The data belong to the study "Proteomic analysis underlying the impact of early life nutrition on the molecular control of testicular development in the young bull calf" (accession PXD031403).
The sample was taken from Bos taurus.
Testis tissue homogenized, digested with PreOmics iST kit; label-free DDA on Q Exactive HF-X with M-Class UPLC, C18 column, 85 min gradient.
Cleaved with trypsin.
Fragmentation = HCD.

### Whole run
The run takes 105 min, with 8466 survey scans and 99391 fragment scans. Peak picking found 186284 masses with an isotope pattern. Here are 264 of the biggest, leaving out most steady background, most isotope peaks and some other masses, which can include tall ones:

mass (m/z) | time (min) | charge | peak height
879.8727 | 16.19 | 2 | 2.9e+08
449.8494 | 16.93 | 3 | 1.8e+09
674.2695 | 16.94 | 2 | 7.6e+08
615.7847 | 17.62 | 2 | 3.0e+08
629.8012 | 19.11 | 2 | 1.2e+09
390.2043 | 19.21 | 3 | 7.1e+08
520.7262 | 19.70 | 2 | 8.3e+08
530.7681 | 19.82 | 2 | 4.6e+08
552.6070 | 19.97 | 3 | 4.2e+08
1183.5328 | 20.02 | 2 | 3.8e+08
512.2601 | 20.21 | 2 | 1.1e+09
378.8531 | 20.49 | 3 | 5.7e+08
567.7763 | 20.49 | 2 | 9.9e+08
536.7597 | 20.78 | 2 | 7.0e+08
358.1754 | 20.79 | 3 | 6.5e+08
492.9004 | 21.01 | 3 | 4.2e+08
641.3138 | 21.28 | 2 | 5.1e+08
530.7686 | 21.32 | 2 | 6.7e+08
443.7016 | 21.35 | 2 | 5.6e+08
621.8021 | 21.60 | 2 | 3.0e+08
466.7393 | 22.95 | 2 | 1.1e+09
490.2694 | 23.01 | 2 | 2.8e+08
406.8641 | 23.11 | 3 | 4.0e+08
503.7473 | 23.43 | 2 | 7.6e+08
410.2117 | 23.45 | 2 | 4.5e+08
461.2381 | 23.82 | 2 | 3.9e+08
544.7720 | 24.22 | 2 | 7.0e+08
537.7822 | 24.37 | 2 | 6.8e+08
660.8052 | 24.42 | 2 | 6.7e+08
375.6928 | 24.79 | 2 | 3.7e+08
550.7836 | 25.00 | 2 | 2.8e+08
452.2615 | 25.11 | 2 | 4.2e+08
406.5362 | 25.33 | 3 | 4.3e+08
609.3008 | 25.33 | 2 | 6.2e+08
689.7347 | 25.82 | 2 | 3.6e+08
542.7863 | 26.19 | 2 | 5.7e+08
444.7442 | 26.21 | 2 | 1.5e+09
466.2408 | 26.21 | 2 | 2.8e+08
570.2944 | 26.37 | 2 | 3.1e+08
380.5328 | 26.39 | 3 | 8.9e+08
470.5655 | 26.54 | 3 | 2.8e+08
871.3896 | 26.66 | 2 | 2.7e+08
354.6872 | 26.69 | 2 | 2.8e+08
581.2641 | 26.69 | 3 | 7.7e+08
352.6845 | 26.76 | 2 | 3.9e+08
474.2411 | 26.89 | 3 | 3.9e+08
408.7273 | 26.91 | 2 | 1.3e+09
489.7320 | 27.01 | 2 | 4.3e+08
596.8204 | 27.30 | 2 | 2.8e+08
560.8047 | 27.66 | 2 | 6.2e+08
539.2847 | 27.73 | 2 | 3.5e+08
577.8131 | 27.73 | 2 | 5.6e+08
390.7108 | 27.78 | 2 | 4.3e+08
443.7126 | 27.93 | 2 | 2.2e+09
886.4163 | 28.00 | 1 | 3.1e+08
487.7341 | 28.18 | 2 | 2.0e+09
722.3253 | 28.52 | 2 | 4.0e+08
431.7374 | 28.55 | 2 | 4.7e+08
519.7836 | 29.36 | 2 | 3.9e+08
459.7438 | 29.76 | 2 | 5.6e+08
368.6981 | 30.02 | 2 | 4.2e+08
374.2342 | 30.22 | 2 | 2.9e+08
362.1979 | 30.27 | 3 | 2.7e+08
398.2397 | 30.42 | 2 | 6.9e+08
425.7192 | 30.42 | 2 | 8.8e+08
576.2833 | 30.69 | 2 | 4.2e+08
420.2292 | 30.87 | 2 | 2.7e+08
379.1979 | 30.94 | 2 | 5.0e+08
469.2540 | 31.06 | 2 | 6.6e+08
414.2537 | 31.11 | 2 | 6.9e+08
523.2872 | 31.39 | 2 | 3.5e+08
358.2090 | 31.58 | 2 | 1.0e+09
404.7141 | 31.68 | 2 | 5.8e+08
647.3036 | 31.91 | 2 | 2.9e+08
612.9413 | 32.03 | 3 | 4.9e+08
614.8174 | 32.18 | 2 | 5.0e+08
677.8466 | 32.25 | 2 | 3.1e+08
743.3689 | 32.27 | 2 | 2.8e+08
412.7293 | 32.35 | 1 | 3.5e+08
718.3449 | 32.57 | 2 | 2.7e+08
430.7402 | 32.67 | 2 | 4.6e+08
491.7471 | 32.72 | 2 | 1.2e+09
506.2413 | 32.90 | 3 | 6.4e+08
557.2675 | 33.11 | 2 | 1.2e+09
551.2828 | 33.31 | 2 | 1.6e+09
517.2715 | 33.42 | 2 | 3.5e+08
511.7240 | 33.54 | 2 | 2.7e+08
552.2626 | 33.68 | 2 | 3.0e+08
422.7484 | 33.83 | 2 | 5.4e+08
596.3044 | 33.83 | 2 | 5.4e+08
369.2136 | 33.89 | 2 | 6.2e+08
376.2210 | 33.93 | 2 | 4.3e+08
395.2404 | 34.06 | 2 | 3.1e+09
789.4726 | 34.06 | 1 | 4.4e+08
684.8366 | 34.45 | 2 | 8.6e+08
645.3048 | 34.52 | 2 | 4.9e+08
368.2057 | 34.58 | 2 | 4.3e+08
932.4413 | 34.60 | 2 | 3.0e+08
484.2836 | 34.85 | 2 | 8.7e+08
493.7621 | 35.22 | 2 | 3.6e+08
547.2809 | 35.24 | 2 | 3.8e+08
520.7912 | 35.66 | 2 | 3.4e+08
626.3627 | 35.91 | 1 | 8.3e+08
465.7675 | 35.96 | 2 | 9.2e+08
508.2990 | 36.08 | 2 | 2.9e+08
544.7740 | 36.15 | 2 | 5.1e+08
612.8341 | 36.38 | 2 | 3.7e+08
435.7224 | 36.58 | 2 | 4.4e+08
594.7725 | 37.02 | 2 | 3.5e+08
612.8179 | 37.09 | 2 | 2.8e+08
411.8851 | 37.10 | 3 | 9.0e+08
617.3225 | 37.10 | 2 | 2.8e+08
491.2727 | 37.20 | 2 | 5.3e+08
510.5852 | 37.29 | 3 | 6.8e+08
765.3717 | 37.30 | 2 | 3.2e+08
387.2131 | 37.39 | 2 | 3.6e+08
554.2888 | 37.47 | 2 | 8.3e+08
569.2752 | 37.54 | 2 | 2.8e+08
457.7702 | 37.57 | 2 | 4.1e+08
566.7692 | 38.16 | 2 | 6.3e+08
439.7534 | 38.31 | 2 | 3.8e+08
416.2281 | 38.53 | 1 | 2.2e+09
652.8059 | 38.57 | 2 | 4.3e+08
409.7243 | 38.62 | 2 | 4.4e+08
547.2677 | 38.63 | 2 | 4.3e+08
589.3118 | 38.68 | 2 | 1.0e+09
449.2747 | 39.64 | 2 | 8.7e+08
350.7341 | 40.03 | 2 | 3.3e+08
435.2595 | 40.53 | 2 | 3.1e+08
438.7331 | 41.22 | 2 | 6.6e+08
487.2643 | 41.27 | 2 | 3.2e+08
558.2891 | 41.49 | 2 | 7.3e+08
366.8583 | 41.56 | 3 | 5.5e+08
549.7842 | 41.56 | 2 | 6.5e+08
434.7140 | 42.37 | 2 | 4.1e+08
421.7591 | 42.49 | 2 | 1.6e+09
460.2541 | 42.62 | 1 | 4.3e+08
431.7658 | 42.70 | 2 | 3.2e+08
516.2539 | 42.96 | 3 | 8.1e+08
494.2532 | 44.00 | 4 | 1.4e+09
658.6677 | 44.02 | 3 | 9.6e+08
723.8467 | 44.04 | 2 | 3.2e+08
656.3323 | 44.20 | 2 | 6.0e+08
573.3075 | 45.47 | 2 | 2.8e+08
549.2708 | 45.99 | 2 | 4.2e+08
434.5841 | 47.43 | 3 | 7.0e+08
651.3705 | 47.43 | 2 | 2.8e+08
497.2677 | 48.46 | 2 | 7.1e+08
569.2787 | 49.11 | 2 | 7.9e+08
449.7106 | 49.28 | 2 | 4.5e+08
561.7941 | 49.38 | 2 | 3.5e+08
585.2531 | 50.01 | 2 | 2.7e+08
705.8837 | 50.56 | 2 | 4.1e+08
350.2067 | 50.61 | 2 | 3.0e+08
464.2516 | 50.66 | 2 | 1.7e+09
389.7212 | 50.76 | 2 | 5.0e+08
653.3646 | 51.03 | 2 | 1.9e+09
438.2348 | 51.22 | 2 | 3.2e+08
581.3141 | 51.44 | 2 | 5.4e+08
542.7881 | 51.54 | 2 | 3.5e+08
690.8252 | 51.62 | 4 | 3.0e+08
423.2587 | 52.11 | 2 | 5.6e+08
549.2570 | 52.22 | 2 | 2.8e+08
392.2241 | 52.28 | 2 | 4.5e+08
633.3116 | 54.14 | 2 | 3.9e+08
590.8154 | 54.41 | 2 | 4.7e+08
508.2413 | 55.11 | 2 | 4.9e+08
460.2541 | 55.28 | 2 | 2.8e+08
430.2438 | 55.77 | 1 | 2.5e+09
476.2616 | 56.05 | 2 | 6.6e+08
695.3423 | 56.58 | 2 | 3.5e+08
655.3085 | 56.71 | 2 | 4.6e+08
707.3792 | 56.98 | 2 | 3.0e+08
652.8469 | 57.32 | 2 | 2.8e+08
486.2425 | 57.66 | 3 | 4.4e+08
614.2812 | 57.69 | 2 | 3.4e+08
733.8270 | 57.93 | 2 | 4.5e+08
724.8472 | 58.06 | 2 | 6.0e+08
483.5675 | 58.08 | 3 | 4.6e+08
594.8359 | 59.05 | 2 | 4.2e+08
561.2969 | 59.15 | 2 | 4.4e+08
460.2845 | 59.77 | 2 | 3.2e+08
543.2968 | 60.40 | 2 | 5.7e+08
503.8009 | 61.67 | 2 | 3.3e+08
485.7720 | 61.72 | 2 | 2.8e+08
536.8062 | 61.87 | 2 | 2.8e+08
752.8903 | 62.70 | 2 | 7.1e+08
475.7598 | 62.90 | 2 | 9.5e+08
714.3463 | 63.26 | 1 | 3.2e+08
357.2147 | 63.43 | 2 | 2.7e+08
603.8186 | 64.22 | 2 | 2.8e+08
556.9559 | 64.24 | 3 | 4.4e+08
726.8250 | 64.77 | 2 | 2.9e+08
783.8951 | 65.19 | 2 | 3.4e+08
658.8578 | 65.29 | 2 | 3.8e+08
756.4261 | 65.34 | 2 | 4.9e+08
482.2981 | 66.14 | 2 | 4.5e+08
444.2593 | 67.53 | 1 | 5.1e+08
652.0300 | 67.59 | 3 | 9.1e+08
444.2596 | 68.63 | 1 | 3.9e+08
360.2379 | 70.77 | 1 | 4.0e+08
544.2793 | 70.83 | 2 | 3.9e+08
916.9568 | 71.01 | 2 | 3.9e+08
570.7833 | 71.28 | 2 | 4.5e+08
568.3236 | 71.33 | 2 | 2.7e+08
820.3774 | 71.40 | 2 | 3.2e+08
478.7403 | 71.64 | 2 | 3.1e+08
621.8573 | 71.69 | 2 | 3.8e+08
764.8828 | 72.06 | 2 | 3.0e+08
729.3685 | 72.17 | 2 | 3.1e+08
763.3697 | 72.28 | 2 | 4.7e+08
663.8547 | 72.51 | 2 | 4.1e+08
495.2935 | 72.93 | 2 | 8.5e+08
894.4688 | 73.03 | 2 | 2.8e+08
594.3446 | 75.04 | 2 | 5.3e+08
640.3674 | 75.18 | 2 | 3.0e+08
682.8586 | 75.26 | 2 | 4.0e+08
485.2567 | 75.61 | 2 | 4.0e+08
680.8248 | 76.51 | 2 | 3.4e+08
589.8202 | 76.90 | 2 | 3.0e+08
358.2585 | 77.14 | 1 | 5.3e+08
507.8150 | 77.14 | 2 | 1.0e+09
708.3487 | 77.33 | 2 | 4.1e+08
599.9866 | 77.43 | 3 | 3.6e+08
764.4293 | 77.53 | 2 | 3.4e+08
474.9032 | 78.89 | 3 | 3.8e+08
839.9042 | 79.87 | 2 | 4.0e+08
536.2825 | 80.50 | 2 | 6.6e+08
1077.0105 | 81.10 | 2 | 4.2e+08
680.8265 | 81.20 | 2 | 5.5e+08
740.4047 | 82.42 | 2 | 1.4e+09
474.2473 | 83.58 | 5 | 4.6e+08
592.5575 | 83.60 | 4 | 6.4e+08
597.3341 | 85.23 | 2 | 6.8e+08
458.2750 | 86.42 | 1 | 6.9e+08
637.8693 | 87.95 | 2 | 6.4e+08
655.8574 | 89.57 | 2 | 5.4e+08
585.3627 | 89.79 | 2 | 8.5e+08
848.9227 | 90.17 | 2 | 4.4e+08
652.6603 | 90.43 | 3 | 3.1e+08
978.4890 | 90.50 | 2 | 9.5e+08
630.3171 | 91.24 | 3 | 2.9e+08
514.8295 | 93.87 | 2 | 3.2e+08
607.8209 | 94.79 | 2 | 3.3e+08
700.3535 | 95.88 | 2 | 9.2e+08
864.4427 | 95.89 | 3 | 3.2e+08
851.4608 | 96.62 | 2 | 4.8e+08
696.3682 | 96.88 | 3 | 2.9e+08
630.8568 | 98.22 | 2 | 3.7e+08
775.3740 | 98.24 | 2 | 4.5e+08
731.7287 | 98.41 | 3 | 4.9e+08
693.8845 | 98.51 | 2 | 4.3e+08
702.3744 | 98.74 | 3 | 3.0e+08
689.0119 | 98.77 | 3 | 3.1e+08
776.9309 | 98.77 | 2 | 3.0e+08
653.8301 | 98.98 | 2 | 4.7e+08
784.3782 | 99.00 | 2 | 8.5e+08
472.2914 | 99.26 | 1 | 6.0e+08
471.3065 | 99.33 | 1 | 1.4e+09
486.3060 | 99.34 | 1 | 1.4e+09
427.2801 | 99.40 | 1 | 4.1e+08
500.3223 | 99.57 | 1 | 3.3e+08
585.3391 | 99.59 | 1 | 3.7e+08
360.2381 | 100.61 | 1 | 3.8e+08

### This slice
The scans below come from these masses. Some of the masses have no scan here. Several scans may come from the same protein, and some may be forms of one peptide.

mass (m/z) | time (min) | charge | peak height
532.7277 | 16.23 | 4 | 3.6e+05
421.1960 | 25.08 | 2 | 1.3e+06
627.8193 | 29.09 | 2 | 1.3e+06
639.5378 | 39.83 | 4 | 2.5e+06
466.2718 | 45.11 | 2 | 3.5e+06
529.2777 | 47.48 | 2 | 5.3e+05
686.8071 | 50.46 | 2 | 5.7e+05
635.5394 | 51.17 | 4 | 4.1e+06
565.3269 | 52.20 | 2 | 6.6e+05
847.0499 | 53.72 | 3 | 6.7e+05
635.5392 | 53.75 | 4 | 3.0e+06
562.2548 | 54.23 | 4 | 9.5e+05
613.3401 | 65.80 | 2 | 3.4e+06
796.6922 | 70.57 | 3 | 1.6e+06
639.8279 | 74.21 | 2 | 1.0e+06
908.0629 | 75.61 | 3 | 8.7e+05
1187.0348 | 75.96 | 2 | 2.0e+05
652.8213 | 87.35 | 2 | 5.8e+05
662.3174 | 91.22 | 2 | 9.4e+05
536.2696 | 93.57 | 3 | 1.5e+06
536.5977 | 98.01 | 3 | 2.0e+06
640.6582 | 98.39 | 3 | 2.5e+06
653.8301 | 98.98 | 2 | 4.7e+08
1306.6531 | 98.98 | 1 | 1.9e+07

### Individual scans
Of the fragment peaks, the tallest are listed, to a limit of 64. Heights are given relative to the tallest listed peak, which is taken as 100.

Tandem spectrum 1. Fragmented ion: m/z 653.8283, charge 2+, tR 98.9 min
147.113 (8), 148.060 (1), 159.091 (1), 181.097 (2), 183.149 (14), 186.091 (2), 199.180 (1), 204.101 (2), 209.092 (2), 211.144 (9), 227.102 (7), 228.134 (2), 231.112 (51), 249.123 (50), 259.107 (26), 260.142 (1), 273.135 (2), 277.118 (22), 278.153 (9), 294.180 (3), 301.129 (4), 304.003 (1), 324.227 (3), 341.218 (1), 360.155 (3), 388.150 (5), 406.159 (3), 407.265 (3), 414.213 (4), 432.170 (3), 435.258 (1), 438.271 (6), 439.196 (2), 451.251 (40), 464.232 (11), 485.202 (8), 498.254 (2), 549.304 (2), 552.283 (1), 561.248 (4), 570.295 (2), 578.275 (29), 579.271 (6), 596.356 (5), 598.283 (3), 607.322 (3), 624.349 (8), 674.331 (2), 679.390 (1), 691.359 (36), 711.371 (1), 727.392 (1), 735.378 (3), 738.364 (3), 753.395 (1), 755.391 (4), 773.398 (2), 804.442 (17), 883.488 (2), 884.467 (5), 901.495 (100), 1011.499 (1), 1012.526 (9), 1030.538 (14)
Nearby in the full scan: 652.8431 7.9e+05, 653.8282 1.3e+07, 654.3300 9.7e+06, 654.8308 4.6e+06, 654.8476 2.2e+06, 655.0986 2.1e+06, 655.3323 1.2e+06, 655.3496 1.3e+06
Fragment annotation:
147.113  y1 +K
278.153  y2 +M
464.232  y3 +W
578.275  y4 +N
691.359  y5 +L
804.442  y6 +L
901.495  y7 +P
451.251  y7^2
1030.538  y8 +E
277.118  b2 +EF
406.159  b3 +E
260.142  y2-H2O
561.248  y4-NH3
674.331  y5-NH3
884.467  y7-NH3
1012.526  y8-H2O
259.107  b2-H2O
388.150  b3-H2O
485.202  b4-H2O
598.283  b5-H2O
711.371  b6-H2O
1011.499  b8-H2O
249.123  a2
183.149  PL-CO internal
209.092  EP-H2O internal
211.144  PL internal
227.102  EP internal
228.134  LN internal
273.135  NW-CO internal
301.129  NW internal
324.227  PLL internal
341.218  LLN internal
414.213  LNW internal
432.170  NWM internal
438.271  PLLN internal
624.349  PLLNW internal
755.391  PLLNWM internal
159.091  W immonium
Shortlist:
1. EFEPLLNWMK: 99%
From: Endoplasmin (HSP90B1, Q95M18)

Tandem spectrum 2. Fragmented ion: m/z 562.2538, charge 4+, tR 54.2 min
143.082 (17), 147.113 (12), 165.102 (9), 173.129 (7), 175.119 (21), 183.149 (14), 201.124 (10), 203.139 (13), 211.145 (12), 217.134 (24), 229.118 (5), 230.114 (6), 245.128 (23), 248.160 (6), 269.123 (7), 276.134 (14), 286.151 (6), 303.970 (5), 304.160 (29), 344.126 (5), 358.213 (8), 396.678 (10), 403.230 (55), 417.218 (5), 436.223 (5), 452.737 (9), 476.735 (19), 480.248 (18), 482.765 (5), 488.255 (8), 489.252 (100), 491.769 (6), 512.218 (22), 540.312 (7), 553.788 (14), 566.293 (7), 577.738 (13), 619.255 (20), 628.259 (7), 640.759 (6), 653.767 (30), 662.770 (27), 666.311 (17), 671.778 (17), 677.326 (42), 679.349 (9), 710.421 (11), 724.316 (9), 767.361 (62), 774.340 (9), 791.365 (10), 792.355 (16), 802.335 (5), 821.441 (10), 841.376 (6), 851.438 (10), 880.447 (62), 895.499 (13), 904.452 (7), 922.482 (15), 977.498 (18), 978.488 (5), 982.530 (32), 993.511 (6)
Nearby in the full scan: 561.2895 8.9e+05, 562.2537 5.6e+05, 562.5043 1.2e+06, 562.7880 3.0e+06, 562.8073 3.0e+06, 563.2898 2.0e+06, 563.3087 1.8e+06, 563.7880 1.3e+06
Fragment annotation:
175.119  y1 +R
304.160  y2 +E
403.230  y3 +V
566.293  y4 +Y
791.365  y6 +D[Dehydrated]Q
904.452  y7 +L
276.134  b2 +FQ
724.316  b6
512.218  b9^2 +PSD
577.738  b10^2 +M
628.259  b11^2 +T
671.778  b12^2 +S
286.151  y2-H2O
677.326  y5-NH3
774.340  y6-NH3
619.255  b11-H2O^2
662.770  b12-H2O^2
Shortlist:
1. FQSSHHPSDMTSLD[Dehydrated]QYVER: 85%
From: Endoplasmin (HSP90B1, Q95M18)

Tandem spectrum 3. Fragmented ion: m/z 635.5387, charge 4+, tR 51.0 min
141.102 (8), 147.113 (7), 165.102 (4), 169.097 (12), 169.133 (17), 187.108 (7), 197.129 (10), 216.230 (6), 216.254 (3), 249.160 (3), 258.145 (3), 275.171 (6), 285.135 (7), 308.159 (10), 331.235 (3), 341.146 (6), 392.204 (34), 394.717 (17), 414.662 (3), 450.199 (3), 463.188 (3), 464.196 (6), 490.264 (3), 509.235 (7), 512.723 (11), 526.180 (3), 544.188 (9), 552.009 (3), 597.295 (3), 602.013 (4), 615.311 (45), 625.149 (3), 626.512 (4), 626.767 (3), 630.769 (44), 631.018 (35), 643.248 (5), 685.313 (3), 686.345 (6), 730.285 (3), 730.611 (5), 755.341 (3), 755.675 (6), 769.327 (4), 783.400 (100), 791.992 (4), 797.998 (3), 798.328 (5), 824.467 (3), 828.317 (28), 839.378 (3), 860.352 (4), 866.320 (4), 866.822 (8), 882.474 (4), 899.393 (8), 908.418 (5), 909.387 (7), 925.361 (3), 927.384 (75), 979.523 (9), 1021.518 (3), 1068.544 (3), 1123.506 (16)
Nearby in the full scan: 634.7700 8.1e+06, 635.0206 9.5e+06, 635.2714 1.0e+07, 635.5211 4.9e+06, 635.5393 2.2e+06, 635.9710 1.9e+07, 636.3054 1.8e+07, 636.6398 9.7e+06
Fragment annotation:
147.113  y1 +K
755.341  y19^3
450.199  b4
908.418  b8
1123.506  y19-H2O^2
755.675  y19^3 iso1
Shortlist:
1. FQSSHHPSDM[Oxidation]TSLDQYVERMK: 30%
2. FQSSHHPSDMTSLDQYVERM[Oxidation]K: 30%
Same sequence; the site is what is uncertain.
From: Endoplasmin (HSP90B1, Q95M18), if the peptide is right
Apparently also in the isolation window: FHPDTDDVPVPAPAGDQK [z=3] - y2 275.171, b2 285.135, y6 615.311, y7 686.345, y8 783.400, b7 828.317, y9 882.474, b8 927.384, y10 979.523

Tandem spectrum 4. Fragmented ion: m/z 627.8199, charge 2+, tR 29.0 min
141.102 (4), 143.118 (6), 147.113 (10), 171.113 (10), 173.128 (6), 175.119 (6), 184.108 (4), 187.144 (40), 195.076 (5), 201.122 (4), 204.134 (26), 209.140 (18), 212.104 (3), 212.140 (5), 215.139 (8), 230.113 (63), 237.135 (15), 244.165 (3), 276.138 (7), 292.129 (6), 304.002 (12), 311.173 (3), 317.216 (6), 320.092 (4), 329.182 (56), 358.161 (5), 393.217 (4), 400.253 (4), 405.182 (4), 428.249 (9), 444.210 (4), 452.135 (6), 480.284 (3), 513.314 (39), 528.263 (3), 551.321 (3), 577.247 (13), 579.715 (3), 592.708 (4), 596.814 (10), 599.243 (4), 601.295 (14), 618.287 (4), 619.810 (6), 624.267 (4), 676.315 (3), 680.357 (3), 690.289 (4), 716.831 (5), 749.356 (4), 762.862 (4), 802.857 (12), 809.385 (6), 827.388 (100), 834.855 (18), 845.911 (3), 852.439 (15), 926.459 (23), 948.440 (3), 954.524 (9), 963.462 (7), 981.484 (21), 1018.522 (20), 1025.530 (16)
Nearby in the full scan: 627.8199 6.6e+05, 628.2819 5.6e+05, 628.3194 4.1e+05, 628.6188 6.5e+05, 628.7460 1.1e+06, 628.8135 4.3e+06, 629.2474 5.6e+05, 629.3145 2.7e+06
Fragment annotation:
147.113  y1 +K
204.134  y2 +G
601.295  y7
827.388  y9 +PE
926.459  y10 +V
1025.530  y11 +V
230.113  b2 +TQ
329.182  b3 +V
428.249  b4 +V
809.385  y9-H2O
212.104  b2-H2O
311.173  b3-H2O
400.253  a4
Shortlist:
1. TQVVPEGPGGEGK: 99%
From: A-kinase anchoring protein 13 (AKAP13, A0A3Q1MRE3)

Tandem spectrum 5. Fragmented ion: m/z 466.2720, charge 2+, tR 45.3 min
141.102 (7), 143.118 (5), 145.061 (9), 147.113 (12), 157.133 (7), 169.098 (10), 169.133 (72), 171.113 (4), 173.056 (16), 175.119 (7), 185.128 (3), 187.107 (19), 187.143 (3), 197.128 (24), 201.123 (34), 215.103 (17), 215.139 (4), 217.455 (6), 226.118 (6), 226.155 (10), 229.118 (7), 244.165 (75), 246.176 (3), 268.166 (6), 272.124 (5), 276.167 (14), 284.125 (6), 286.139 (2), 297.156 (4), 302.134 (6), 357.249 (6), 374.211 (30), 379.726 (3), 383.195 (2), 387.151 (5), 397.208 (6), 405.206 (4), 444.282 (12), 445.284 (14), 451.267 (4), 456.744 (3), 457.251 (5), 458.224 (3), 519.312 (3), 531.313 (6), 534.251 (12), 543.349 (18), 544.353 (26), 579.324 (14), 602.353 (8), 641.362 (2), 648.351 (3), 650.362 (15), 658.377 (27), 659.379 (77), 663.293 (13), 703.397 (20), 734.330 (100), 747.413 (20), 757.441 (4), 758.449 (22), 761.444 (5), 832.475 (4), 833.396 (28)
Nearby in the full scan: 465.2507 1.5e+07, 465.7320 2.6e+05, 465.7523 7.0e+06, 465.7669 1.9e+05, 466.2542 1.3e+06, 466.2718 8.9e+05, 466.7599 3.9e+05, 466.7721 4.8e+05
Fragment annotation:
175.119  y1 +R
451.267  y3 +YI
579.324  y4 +Q
650.362  y5 +A
747.413  y6 +P
374.211  y6^2
185.128  b2 +LA
157.133  a2
Shortlist:
1. LAPAQYIR: 90%
From: SNW domain-containing protein 1 (SNW1, Q1JQE0)

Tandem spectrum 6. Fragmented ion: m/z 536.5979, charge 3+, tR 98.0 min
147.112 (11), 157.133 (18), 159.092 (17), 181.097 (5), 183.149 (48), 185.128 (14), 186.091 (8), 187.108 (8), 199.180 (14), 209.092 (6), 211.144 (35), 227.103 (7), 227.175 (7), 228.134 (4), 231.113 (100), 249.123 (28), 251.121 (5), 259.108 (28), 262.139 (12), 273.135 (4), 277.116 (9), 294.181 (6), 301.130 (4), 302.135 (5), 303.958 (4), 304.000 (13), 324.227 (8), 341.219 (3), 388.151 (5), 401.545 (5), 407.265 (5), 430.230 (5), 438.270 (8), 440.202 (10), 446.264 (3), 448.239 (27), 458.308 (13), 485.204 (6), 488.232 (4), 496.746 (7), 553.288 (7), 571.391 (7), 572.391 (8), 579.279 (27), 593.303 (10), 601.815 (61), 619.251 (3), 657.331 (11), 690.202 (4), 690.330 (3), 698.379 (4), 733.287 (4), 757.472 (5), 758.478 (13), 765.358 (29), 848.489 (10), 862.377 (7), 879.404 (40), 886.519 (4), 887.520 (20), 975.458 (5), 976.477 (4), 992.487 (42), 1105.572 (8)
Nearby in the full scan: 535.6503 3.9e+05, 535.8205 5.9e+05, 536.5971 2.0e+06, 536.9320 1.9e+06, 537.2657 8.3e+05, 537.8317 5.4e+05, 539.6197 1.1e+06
Relative to scan 1, this peptide measures about 301.13 Da heavier. Recurring here: that scan's b2 and y1. Shifted by that mass: that scan's y2 to 579.279 (y4 here), y3 to 765.358 (y5 here), y4 to 879.404 (y6 here), y5 to 992.487 (y7 here), y6 to 1105.572 (y8 here).
Fragment annotation:
147.112  y1 +K
262.139  y2 +D
448.239  y3 +K[Carboxymethyl]
579.279  y4 +M
765.358  y5 +W
879.404  y6 +N
440.202  y6^2
992.487  y7 +L
496.746  y7^2
1105.572  y8 +L
553.288  y8^2
601.815  y9^2 +P
401.545  y9^3
277.116  b2 +EF
430.230  y3-H2O
862.377  y6-NH3
975.458  y7-NH3
488.232  y7-NH3^2
593.303  y9-NH3^2
657.331  y10-H2O^2
259.108  b2-H2O
388.151  b3-H2O
485.204  b4-H2O
249.123  a2
183.149  PL-CO internal
199.180  LL-CO internal
209.092  EP-H2O internal
211.144  PL internal
227.103  EP internal
227.175  LL internal
228.134  LN internal
273.135  NW-CO internal
301.130  NW internal
302.135  K[Carboxymethyl]D internal
324.227  PLL internal
341.219  LLN internal
438.270  PLLN internal
619.251  WMK[Carboxymethyl]D internal
159.092  W immonium
Shortlist:
1. EFEPLLNWMK[Carboxymethyl]DK: 75%
From: Endoplasmin (HSP90B1, Q95M18), if the peptide is right

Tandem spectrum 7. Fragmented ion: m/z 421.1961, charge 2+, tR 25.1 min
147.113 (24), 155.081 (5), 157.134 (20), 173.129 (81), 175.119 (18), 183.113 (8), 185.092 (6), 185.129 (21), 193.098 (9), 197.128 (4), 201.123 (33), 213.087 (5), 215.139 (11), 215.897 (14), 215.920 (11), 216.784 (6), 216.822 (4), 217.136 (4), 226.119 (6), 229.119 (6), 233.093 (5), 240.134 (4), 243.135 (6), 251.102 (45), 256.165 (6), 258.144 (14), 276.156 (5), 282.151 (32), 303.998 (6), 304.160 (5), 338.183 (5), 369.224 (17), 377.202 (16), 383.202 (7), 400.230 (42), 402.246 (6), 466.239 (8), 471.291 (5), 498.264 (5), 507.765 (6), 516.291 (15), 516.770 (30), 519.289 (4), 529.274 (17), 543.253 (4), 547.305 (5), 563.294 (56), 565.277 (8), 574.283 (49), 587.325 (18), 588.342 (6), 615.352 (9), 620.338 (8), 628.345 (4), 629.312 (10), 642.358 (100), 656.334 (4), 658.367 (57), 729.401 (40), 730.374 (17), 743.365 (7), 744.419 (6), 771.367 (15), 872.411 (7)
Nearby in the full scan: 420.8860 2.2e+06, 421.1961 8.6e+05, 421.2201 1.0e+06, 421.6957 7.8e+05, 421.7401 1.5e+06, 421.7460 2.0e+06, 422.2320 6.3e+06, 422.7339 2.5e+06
Fragment annotation:
175.119  y1 +R
369.224  y3 +PP
498.264  y4 +E
629.312  y5 +M
213.087  b2 +DP
185.092  a2
Shortlist:
1. DPMEPPR: 50%
From: SNW domain-containing protein 1 (SNW1, Q1JQE0), if the peptide is right

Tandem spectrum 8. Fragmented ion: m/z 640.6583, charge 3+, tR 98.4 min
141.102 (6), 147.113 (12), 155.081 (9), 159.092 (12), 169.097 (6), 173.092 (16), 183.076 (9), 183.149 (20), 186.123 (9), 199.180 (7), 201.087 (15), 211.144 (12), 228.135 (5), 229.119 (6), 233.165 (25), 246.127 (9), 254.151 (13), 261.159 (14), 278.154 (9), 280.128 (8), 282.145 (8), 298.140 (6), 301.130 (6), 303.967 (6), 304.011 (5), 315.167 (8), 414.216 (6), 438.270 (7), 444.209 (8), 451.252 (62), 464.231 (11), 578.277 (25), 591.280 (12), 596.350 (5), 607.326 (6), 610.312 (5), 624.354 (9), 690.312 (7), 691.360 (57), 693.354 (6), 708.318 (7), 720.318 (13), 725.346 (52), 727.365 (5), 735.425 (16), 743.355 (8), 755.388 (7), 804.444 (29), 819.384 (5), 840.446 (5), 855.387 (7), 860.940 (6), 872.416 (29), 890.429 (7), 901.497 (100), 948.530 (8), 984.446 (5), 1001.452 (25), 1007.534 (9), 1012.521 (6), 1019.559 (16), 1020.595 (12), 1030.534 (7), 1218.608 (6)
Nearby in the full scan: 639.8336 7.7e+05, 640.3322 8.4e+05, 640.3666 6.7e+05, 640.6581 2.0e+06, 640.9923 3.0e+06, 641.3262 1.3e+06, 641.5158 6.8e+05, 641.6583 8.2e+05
Compared with scan 1, the neutral mass is about 613.31 Da heavier. Recurring here: scan 1's y2, y3, y4, y5, y6, y7, y7^2 and y8. Shifted by that mass: that scan's b2 to 890.429 (b7 here).
Fragment annotation:
147.113  y1 +K
278.154  y2 +M
464.231  y3 +W
578.277  y4 +N
691.360  y5 +L
804.444  y6 +L
901.497  y7 +P
451.252  y7^2
1030.534  y8 +E
201.087  b2 +EA
743.355  b6
890.429  b7 +F
1012.521  y8-H2O
183.076  b2-H2O
282.145  b3-H2O
725.346  b6-H2O
872.416  b7-H2O
1001.452  b8-H2O
173.092  a2
183.149  PL-CO internal
211.144  PL internal
228.135  LN internal
229.119  VE internal
301.130  NW internal
315.167  EK[Carbamidomethyl] internal
414.216  LNW internal
438.270  PLLN internal
444.209  EK[Carbamidomethyl]E internal
591.280  EK[Carbamidomethyl]EF internal
624.354  PLLNW internal
755.388  PLLNWM internal
159.092  W immonium
Shortlist:
1. EAVEK[Carbamidomethyl]EFEPLLNWMK: 70%
From: Endoplasmin (HSP90B1, Q95M18), if the peptide is right

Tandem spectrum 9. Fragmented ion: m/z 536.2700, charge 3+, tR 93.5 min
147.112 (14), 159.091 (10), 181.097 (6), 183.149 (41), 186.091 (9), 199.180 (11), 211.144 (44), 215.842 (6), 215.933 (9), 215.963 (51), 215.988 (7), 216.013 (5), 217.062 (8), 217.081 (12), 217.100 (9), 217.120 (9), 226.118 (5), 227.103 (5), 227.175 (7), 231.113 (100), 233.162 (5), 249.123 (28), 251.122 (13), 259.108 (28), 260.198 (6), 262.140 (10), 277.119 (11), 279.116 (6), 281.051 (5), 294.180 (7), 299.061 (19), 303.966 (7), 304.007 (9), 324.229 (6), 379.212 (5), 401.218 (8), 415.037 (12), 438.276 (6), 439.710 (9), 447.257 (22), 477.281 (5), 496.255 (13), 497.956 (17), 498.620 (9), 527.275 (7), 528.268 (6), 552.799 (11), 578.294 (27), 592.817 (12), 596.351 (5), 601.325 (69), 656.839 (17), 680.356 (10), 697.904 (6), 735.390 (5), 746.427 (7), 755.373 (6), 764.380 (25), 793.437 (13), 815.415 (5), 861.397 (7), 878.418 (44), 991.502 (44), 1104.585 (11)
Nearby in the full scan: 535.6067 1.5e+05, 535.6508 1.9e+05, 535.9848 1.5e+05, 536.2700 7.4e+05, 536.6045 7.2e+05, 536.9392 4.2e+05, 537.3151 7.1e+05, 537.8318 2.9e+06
Relative to scan 1, the neutral mass is about 300.15 Da heavier. Shared peaks include that scan's b2 and y1. Moved by the same mass: scan 1's y2 to 578.294 (y4 here), y3 to 764.380 (y5 here), y4 to 878.418 (y6 here), y5 to 991.502 (y7 here), y6 to 1104.585 (y8 here).
Fragment annotation:
147.112  y1 +K
262.140  y2 +D
447.257  y3 +K[Carbamidomethyl]
578.294  y4 +M
764.380  y5 +W
878.418  y6 +N
439.710  y6^2
991.502  y7 +L
496.255  y7^2
1104.585  y8 +L
552.799  y8^2
601.325  y9^2 +P
401.218  y9^3
277.119  b2 +EF
861.397  y6-NH3
592.817  y9-NH3^2
656.839  y10-H2O^2
259.108  b2-H2O
249.123  a2
183.149  PL-CO internal
199.180  LL-CO internal
211.144  PL internal
227.103  EP internal
227.175  LL internal
324.229  PLL internal
159.091  W immonium
Shortlist:
1. EFEPLLNWMK[Carbamidomethyl]DK: 90%
From: Endoplasmin (HSP90B1, Q95M18)

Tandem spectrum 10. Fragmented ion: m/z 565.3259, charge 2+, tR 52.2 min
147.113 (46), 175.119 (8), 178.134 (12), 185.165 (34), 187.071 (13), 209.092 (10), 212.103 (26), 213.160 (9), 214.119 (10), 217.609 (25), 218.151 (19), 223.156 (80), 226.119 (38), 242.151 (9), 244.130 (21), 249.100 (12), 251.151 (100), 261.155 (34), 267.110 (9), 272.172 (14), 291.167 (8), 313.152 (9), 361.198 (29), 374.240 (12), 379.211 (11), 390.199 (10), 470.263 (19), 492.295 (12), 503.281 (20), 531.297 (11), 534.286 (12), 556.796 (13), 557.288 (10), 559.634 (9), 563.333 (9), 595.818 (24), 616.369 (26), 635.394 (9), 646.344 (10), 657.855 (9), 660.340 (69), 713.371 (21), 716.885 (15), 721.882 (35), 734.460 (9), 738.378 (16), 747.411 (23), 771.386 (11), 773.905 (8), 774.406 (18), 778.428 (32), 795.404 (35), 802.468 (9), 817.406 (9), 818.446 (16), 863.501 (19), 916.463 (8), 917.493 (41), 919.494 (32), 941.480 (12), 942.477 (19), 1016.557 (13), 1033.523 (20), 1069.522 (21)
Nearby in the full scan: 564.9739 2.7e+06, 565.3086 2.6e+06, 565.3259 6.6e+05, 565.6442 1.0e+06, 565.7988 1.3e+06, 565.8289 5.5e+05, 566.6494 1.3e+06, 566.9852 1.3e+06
Fragment annotation:
147.113  y1 +K
374.240  y3 +QV
503.281  y4 +E
616.369  y5 +I
802.468  y7 +SV
917.493  y8 +D
1016.557  y9 +V
213.160  b2 +IV
185.165  a2
Shortlist:
1. IVDSVIEQVK: 99%
From: A-kinase anchoring protein 13 (AKAP13, A0A3Q1MRE3)

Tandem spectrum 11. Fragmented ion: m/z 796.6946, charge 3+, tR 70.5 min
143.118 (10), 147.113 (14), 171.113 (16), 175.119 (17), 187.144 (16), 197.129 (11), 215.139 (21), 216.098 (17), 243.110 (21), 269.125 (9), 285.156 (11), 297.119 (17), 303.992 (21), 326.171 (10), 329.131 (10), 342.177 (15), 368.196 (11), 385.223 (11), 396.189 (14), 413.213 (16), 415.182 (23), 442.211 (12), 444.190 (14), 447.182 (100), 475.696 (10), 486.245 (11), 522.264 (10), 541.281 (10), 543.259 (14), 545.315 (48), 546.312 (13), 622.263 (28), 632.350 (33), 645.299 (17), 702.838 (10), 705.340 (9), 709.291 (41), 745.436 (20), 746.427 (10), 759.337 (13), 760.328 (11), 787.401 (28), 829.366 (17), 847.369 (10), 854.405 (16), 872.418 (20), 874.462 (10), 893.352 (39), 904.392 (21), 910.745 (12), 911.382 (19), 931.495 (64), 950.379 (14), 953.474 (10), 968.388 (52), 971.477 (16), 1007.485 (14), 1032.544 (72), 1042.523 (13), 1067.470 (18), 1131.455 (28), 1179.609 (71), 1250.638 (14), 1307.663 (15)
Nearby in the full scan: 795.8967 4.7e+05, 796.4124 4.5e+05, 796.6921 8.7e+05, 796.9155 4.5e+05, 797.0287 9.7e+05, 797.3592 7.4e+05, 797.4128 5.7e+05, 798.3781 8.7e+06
Fragment annotation:
175.119  y1 +R
622.263  y5
709.291  y6 +S
911.382  y7 +W[Oxidation]
968.388  y8 +G
1131.455  y9 +Y
215.139  b2 +LT
759.337  b7
872.418  b8 +L
971.477  b9 +V
1042.523  b10 +A
645.299  y6-CH4SO
847.369  y7-CH4SO
893.352  y7-H2O
447.182  y7-H2O^2
904.392  y8-CH4SO
950.379  y8-H2O
475.696  y8-H2O^2
197.129  b2-H2O
326.171  b3-H2O
854.405  b8-H2O
953.474  b9-H2O
187.144  a2
415.182  TESP internal
442.211  PC[Carbamidomethyl]AL internal
541.281  PC[Carbamidomethyl]ALV internal
Shortlist:
1. LTESPC[Carbamidomethyl]ALVASQYGW[Oxidation]SGNM[Oxidation]ER: 75%
From: Endoplasmin (HSP90B1, Q95M18), if the peptide is right

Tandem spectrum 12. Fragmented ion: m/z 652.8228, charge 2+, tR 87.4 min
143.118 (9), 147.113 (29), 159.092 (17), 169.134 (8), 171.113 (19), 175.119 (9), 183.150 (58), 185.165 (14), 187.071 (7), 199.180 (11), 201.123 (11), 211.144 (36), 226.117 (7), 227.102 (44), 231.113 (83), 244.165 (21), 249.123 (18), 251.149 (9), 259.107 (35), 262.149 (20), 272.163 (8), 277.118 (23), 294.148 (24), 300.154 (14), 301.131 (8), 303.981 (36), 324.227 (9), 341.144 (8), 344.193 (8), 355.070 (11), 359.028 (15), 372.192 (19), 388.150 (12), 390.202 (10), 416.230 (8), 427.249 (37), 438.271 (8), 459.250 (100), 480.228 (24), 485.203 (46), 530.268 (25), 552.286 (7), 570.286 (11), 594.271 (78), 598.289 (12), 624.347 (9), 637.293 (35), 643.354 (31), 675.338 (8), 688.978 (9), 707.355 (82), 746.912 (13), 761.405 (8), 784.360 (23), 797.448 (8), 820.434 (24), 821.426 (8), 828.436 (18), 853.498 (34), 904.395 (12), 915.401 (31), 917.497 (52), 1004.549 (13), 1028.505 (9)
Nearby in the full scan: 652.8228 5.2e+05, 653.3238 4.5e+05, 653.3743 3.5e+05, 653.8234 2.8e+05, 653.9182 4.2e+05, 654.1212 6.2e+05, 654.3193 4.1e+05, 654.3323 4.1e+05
Fragment annotation:
147.113  y1 +K
294.148  y2 +M[Oxidation]
480.228  y3 +W
594.271  y4 +N
707.355  y5 +L
820.434  y6 +L
917.497  y7 +P
459.250  y7^2
277.118  b2 +EF
388.150  b3 +E[Dehydrated]
485.203  b4 +P
598.289  b5 +L
416.230  y3-CH4SO
530.268  y4-CH4SO
643.354  y5-CH4SO
853.498  y7-CH4SO
427.249  y7-CH4SO^2
259.107  b2-H2O
249.123  a2
183.150  PL-CO internal
211.144  PL internal
301.131  NW internal
324.227  PLL internal
438.271  PLLN internal
624.347  PLLNW internal
159.092  W immonium
Shortlist:
1. EFE[Dehydrated]PLLNWM[Oxidation]K: 85%
From: Endoplasmin (HSP90B1, Q95M18)

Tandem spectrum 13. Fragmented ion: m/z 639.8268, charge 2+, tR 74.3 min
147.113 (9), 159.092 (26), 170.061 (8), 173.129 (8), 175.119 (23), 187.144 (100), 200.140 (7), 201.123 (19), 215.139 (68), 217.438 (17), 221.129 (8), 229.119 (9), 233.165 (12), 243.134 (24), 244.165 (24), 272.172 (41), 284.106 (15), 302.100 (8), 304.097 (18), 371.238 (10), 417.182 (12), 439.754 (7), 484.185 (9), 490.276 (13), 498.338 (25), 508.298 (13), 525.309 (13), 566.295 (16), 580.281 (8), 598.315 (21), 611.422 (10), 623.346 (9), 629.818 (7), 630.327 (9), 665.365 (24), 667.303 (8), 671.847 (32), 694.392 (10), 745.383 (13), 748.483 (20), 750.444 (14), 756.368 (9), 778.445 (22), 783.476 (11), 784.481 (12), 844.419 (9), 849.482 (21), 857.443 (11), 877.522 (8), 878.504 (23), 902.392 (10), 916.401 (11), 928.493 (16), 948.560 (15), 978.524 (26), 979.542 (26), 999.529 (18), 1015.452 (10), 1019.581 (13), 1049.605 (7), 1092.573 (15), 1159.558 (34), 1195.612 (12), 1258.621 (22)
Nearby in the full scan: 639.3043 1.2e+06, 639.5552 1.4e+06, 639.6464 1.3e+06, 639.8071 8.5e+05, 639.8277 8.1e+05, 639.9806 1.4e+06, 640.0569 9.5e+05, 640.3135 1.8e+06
Fragment annotation:
175.119  y1 +R
566.295  y4 +LYD
665.365  y5 +V
778.445  y6 +L
849.482  y7 +A
978.524  y8 +E
1092.573  y9 +N
284.106  b2-NH3
484.185  b4-NH3
159.092  W immonium
Shortlist:
1. WNEALVLYDR: 99%
From: Signal recognition particle subunit SRP68 (SRP68, A0A3Q1LNK7)
Apparently also in the isolation window: IEGDMIVC[Carbamidomethyl]AAYAHELPK [z=3] - y1 147.113, b2 243.134, y2 244.165, y6 694.392, y8 928.493, y9 999.529, y10 1159.558, y11 1258.621

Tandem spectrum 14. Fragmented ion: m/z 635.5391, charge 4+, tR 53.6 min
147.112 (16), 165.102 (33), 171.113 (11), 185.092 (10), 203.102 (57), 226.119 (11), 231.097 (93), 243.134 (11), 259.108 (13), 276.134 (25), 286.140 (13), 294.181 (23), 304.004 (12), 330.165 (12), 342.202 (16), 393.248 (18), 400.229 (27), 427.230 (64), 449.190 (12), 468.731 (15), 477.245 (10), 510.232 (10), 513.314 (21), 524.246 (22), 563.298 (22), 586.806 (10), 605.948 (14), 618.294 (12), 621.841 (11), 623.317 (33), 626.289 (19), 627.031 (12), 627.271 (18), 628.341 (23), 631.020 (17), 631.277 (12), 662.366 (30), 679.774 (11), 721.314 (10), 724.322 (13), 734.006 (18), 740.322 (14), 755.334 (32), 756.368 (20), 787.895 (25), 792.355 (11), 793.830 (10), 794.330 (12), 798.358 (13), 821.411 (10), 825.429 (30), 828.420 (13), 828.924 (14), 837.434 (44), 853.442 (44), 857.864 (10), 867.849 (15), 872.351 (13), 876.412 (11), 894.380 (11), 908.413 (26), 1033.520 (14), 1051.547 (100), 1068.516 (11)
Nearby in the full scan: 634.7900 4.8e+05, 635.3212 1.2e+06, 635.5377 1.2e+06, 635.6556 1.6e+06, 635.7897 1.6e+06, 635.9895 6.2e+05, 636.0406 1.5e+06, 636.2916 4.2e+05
Fragment annotation:
147.112  y1 +K
563.298  y4 +ERM
662.366  y5 +V
825.429  y6 +Y
477.245  y7^2 +Q
1068.516  y8 +D
605.948  y15^3
755.334  y19^3
276.134  b2 +FQ
724.322  b6
908.413  b8 +PS
679.774  b12^2
793.830  b14^2 +LD
857.864  b15^2 +Q
798.358  b20^3
468.731  y7-NH3^2
259.108  b2-NH3
631.277  prec-NH3^4
449.190  SSHH internal
794.330  b14^2 iso1
Shortlist:
1. FQSSHHPSDM[Oxidation]TSLDQYVERMK: 99%
From: Endoplasmin (HSP90B1, Q95M18)
Apparently also in the isolation window: TEVTGDHIPTPQDLPQR [z=3] - b2 231.097, b3 330.165, y3 400.229, y4 513.314, y5 628.341, b7 740.322

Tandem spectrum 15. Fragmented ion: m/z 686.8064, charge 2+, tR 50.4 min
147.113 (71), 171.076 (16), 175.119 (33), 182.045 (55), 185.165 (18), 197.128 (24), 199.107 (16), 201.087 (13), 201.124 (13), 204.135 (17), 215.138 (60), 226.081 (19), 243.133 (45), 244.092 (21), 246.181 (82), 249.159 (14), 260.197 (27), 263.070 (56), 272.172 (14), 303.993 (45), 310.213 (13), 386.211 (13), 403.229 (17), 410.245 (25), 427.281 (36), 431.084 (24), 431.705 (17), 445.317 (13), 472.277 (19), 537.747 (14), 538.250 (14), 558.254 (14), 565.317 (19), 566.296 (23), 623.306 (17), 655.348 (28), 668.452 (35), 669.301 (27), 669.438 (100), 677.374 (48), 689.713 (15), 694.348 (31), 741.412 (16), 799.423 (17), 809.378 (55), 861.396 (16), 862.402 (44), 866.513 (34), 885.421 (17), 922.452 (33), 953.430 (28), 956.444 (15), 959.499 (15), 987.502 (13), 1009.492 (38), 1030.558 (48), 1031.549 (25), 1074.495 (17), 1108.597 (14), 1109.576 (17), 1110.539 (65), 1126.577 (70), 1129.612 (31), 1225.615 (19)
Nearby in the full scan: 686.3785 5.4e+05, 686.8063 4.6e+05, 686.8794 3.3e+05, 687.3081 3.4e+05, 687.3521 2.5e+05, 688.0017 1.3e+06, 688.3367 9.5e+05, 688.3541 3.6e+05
Relative to scan 2, the neutral mass is about 873.39 Da lighter. The peaks in common include that scan's y1, y3 and y4.
Fragment annotation:
175.119  y1 +R
403.229  y3 +VE
566.296  y4 +Y
694.348  y5 +Q
809.378  y6 +D
922.452  y7 +L
1009.492  y8 +S
1110.539  y9 +T
263.070  b2 +DM[Oxidation]
Shortlist:
1. DM[Oxidation]TSLDQYVER: 99%
From: Endoplasmin (HSP90B1, Q95M18)

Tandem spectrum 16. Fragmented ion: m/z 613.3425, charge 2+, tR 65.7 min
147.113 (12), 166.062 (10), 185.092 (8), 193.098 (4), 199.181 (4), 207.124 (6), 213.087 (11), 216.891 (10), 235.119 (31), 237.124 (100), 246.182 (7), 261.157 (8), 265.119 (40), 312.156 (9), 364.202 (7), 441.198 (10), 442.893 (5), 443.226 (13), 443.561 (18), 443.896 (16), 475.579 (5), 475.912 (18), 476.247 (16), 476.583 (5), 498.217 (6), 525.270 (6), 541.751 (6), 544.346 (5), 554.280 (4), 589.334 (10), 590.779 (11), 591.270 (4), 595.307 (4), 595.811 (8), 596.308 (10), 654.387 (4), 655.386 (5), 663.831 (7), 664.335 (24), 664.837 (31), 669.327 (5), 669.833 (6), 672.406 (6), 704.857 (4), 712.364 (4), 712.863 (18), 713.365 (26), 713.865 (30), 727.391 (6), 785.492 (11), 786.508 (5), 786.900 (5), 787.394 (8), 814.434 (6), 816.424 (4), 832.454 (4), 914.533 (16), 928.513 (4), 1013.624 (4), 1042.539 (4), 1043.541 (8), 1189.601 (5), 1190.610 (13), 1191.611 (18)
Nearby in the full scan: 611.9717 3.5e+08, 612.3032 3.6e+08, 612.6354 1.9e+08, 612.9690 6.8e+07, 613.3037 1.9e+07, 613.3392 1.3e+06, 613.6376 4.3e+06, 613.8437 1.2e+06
Fragment annotation:
147.113  y1 +K
261.157  y2 +N
544.346  y5 +ALV
672.406  y6 +Q
785.492  y7 +I
914.533  y8 +E
213.087  b2 +DP
312.156  b3 +V
441.198  b4 +E
554.280  b5 +I
655.386  y6-NH3
664.335  b6-H2O
185.092  a2
Shortlist:
1. DPVEIQALVNK: 99%
From: LYR motif-containing protein 4 (LYRM4, Q0VCG0)

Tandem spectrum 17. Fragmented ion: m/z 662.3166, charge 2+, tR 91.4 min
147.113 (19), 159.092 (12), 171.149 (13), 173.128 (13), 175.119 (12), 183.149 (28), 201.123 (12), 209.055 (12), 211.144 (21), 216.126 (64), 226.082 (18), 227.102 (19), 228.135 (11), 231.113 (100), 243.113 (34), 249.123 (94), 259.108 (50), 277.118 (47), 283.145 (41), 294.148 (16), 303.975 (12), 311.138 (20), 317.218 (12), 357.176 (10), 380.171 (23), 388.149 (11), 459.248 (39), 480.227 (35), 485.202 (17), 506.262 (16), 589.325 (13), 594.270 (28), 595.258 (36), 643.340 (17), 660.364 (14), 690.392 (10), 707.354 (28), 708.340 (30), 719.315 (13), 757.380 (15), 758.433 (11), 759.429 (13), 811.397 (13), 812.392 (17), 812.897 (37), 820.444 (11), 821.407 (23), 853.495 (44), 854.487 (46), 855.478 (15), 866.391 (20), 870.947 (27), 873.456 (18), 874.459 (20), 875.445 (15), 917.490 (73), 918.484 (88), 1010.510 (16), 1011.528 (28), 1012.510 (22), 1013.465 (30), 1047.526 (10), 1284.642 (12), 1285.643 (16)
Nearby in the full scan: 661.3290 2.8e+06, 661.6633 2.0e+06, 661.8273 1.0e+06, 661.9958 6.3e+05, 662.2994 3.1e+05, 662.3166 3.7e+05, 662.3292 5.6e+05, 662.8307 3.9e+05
Relative to scan 1, this peptide measures about 16.98 Da heavier. Recurring here: that scan's b2 and y1. Shifted by that mass: scan 1's y4 to 595.258, y5 to 708.340, y7 to 918.484, y8 to 1047.526.
Fragment annotation:
147.113  y1 +K
294.148  y2 +M[Oxidation]
480.227  y3 +W
595.258  y4 +N[Deamidated]
708.340  y5 +L
918.484  y7 +PL
1047.526  y8 +E
277.118  b2 +EF
259.108  b2-H2O
388.149  b3-H2O
485.202  b4-H2O
1013.465  b8-NH3
249.123  a2
159.092  W immonium
Shortlist:
1. EFEPLLN[Deamidated]WM[Oxidation]K: 65%
2. EFEPLLNWM[Oxidation]K selected as M+1: 20%
The 1 Da shift has two readings: isotope or deamidation.
From: Endoplasmin (HSP90B1, Q95M18)

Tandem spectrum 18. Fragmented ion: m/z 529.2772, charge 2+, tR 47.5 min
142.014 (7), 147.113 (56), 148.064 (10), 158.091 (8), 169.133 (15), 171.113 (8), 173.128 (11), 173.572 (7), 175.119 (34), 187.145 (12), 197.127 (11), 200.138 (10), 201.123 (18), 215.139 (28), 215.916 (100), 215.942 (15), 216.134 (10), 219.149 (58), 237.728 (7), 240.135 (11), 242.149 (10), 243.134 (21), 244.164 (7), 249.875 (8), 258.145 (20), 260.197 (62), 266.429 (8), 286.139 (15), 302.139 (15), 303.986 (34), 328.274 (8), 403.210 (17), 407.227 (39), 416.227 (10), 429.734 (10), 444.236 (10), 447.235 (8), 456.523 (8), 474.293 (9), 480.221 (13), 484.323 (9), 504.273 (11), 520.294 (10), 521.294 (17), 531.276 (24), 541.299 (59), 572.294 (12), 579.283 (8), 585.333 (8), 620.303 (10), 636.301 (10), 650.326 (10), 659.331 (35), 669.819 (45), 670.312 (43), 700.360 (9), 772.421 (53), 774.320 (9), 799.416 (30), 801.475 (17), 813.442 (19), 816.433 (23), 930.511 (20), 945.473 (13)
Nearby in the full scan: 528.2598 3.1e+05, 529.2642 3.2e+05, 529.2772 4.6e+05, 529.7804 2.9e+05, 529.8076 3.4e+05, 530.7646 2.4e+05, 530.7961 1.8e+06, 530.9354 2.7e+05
Fragment annotation:
175.119  y1 +R
403.210  y3 +PM
531.276  y4 +Q
659.331  y5 +Q
772.421  y6 +L
286.139  b3 +DGI
158.091  y1-NH3
258.145  a3
Shortlist:
1. DGILQQPMR: 98%
From: Elongator complex protein 2 (ELP2, E1BEP7)

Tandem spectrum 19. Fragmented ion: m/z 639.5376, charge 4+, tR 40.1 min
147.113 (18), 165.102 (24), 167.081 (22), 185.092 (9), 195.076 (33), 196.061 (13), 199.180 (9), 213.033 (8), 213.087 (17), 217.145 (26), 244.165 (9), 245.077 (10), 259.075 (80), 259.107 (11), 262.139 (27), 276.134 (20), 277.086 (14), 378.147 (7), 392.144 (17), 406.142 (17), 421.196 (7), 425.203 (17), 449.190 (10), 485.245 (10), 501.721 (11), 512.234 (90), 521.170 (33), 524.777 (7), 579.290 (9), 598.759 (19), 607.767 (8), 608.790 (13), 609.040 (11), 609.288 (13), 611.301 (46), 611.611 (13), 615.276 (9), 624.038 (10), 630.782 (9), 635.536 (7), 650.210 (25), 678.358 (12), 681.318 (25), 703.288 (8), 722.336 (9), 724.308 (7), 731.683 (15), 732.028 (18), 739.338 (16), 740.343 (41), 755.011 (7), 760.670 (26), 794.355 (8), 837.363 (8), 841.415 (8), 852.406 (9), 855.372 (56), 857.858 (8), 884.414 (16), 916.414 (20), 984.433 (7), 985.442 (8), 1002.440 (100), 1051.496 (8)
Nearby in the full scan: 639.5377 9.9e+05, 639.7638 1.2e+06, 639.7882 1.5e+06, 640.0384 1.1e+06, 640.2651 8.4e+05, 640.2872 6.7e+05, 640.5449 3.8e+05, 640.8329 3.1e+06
Compared with scan 14, this peptide measures about 15.99 Da heavier. Shared peaks include that scan's b2, b6, b15^2 and y1. Shifted by that mass, divided by the ion's charge: scan 14's y4 to 579.290, y5 to 678.358, y6 to 841.415, y7^2 to 485.245, y19^3 to 760.670.
Fragment annotation:
147.113  y1 +K
579.290  y4 +ERM[Oxidation]
678.358  y5 +V
841.415  y6 +Y
485.245  y7^2 +Q
916.414  y15^2
760.670  y19^3
276.134  b2 +FQ
724.308  b6
857.858  b15^2
884.414  y15-CH4SO^2
259.107  b2-NH3
Shortlist:
1. FQSSHHPSDM[Oxidation]TSLDQYVERM[Oxidation]K: 90%
From: Endoplasmin (HSP90B1, Q95M18)
Apparently also in the isolation window: EM[Oxidation]FDEVSYDK [z=2] - y2 262.139, b2 277.086, y3 425.203, y4 512.234, y5 611.301, y6 740.343, y7 855.372, y8 1002.440

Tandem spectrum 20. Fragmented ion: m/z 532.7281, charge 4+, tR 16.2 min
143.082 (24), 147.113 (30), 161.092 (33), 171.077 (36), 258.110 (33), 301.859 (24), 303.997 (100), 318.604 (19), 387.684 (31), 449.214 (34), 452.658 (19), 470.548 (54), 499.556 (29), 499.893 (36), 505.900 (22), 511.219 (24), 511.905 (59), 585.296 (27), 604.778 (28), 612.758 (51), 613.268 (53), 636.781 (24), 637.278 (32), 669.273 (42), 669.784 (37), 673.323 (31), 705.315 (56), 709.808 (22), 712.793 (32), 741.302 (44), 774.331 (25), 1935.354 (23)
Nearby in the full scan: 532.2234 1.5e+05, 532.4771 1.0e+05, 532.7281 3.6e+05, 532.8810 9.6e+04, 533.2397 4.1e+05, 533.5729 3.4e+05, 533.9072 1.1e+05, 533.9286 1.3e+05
Fragment annotation: no ion series assigned
Shortlist: unknown

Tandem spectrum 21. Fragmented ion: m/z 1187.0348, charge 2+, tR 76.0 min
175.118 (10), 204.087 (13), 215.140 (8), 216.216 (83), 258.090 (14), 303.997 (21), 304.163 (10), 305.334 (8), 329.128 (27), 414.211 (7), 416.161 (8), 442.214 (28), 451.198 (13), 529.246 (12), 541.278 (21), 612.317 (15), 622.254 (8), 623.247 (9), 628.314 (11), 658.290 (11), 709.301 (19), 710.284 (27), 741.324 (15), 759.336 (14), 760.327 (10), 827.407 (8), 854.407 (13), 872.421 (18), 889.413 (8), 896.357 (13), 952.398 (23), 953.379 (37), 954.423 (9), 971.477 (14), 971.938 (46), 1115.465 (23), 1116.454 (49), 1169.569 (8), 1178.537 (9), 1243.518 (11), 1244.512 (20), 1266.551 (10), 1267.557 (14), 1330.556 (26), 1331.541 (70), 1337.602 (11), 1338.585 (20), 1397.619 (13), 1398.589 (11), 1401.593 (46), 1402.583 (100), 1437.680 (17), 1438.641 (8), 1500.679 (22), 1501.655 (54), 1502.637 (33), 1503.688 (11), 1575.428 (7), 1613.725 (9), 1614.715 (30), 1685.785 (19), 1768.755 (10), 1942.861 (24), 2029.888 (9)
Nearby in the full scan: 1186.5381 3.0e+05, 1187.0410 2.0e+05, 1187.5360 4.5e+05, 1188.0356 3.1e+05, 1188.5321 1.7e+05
Fragment annotation:
175.118  y1 +R
304.163  y2 +E
451.198  y3 +M[Oxidation]
623.247  y5 +GN[Deamidated]
710.284  y6 +S
896.357  y7 +W
953.379  y8 +G
1116.454  y9 +Y
1244.512  y10 +Q
1331.541  y11 +S
1402.583  y12 +A
1501.655  y13 +V
1614.715  y14 +L
1685.785  y15 +A
1942.861  y17 +PC[Carbamidomethyl]
971.938  y17^2
2029.888  y18 +S
215.140  b2 +LT
759.336  b7
872.421  b8 +L
971.477  b9 +V
1338.585  y12-CH4SO
741.324  b7-H2O
854.407  b8-H2O
1178.537  prec-NH3^2
258.090  PC[Carbamidomethyl] internal
329.128  PC[Carbamidomethyl]A internal
416.161  SPC[Carbamidomethyl]A internal
442.214  PC[Carbamidomethyl]AL internal
612.317  PC[Carbamidomethyl]ALVA internal
Shortlist:
1. LTESPC[Carbamidomethyl]ALVASQYGWSGN[Deamidated]M[Oxidation]ER: 90%
From: Endoplasmin (HSP90B1, Q95M18)

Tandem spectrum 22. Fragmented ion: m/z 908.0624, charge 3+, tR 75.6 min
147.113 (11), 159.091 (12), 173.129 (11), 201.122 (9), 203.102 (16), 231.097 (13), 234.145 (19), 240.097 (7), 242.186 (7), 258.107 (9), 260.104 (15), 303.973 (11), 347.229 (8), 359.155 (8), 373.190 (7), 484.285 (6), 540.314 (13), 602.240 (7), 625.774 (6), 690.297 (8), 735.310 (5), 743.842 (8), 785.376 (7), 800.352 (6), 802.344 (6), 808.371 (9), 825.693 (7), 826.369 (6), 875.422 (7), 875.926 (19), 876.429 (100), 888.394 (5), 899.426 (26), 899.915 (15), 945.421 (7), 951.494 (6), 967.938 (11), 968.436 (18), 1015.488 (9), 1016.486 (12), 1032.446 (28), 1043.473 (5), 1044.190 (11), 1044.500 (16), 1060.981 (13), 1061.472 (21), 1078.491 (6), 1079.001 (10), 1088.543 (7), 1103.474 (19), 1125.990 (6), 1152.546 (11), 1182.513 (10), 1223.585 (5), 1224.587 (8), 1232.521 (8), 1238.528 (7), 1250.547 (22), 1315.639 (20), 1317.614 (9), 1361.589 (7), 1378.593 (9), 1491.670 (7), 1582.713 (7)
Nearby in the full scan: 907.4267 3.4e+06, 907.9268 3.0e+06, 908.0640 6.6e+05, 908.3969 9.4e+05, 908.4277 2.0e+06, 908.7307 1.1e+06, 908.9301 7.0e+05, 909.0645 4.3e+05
Fragment annotation:
147.113  y1 +K
347.229  y3 +TV
484.285  y4 +H
785.376  y7 +GED
945.421  y8 +C[Carbamidomethyl]
1032.446  y9 +S
1103.474  y10 +A
1250.547  y11 +F
625.774  y11^2
1378.593  y12 +Q
1491.670  y13 +L
967.938  y17^2
1060.981  y19^2 +GE
1182.513  y21^2 +NE
231.097  b2 +TE
359.155  b3 +Q
602.240  b5 +NE
1232.521  y11-H2O
1361.589  y12-NH3
203.102  a2
240.097  EGA-H2O internal
258.107  EGA internal
159.091  W immonium
968.436  y17^2 iso1
Shortlist:
1. TEQNEGEGAEWLQFASC[Carbamidomethyl]GEDHTVK: 99%
From: Elongator complex protein 2 (ELP2, E1BEP7)

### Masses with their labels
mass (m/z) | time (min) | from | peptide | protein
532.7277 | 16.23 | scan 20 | unknown | -
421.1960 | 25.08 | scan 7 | DPMEPPR (uncertain) | SNW1, if the peptide is right
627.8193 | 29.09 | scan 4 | TQVVPEGPGGEGK | AKAP13
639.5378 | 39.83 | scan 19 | FQSSHHPSDM[Oxidation]TSLDQYVERM[Oxidation]K | HSP90B1
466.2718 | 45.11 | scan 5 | LAPAQYIR | SNW1
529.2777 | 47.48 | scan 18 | DGILQQPMR | ELP2
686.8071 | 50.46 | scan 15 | DM[Oxidation]TSLDQYVER | HSP90B1
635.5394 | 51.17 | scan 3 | FQSSHHPSDM[Oxidation]TSLDQYVERMK (only a guess) | HSP90B1, if the peptide is right
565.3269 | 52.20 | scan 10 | IVDSVIEQVK | AKAP13
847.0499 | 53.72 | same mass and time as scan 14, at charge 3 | FQSSHHPSDM[Oxidation]TSLDQYVERMK | HSP90B1
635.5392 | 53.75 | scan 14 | FQSSHHPSDM[Oxidation]TSLDQYVERMK | HSP90B1
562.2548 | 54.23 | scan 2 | FQSSHHPSDMTSLD[Dehydrated]QYVER | HSP90B1
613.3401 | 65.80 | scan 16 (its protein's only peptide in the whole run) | DPVEIQALVNK | LYRM4 (rests on one peptide)
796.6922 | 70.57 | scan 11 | LTESPC[Carbamidomethyl]ALVASQYGW[Oxidation]SGNM[Oxidation]ER (uncertain) | HSP90B1, if the peptide is right
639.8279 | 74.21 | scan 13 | WNEALVLYDR | SRP68
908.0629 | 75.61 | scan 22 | TEQNEGEGAEWLQFASC[Carbamidomethyl]GEDHTVK | ELP2
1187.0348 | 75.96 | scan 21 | LTESPC[Carbamidomethyl]ALVASQYGWSGN[Deamidated]M[Oxidation]ER | HSP90B1
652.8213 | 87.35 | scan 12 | EFE[Dehydrated]PLLNWM[Oxidation]K | HSP90B1
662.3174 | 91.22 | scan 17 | EFEPLLN[Deamidated]WM[Oxidation]K (uncertain) | HSP90B1
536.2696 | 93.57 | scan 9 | EFEPLLNWMK[Carbamidomethyl]DK | HSP90B1
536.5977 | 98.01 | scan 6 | EFEPLLNWMK[Carboxymethyl]DK (uncertain) | HSP90B1, if the peptide is right
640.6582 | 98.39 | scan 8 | EAVEK[Carbamidomethyl]EFEPLLNWMK (uncertain) | HSP90B1, if the peptide is right
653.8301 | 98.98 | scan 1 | EFEPLLNWMK | HSP90B1
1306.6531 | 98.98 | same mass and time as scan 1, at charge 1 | EFEPLLNWMK | HSP90B1

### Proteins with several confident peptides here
- Scans 1, 2, 9, 12, 14, 15, 17, 19 and 21: 6 peptides of Endoplasmin (HSP90B1, Q95M18). These scans cover residues 512-532, 614-625 and 640-660 of its 804 residues. Scans 3, 6, 8 and 11 may belong here too.
- Scans 4 and 10: 2 peptides of A-kinase anchoring protein 13 (AKAP13, A0A3Q1MRE3). These scans cover residues 968-980 and 1277-1286 of its 2844 residues.
- Scans 18 and 22: 2 peptides of Elongator complex protein 2 (ELP2, E1BEP7). These scans cover residues 299-307 and 795-818 of its 827 residues.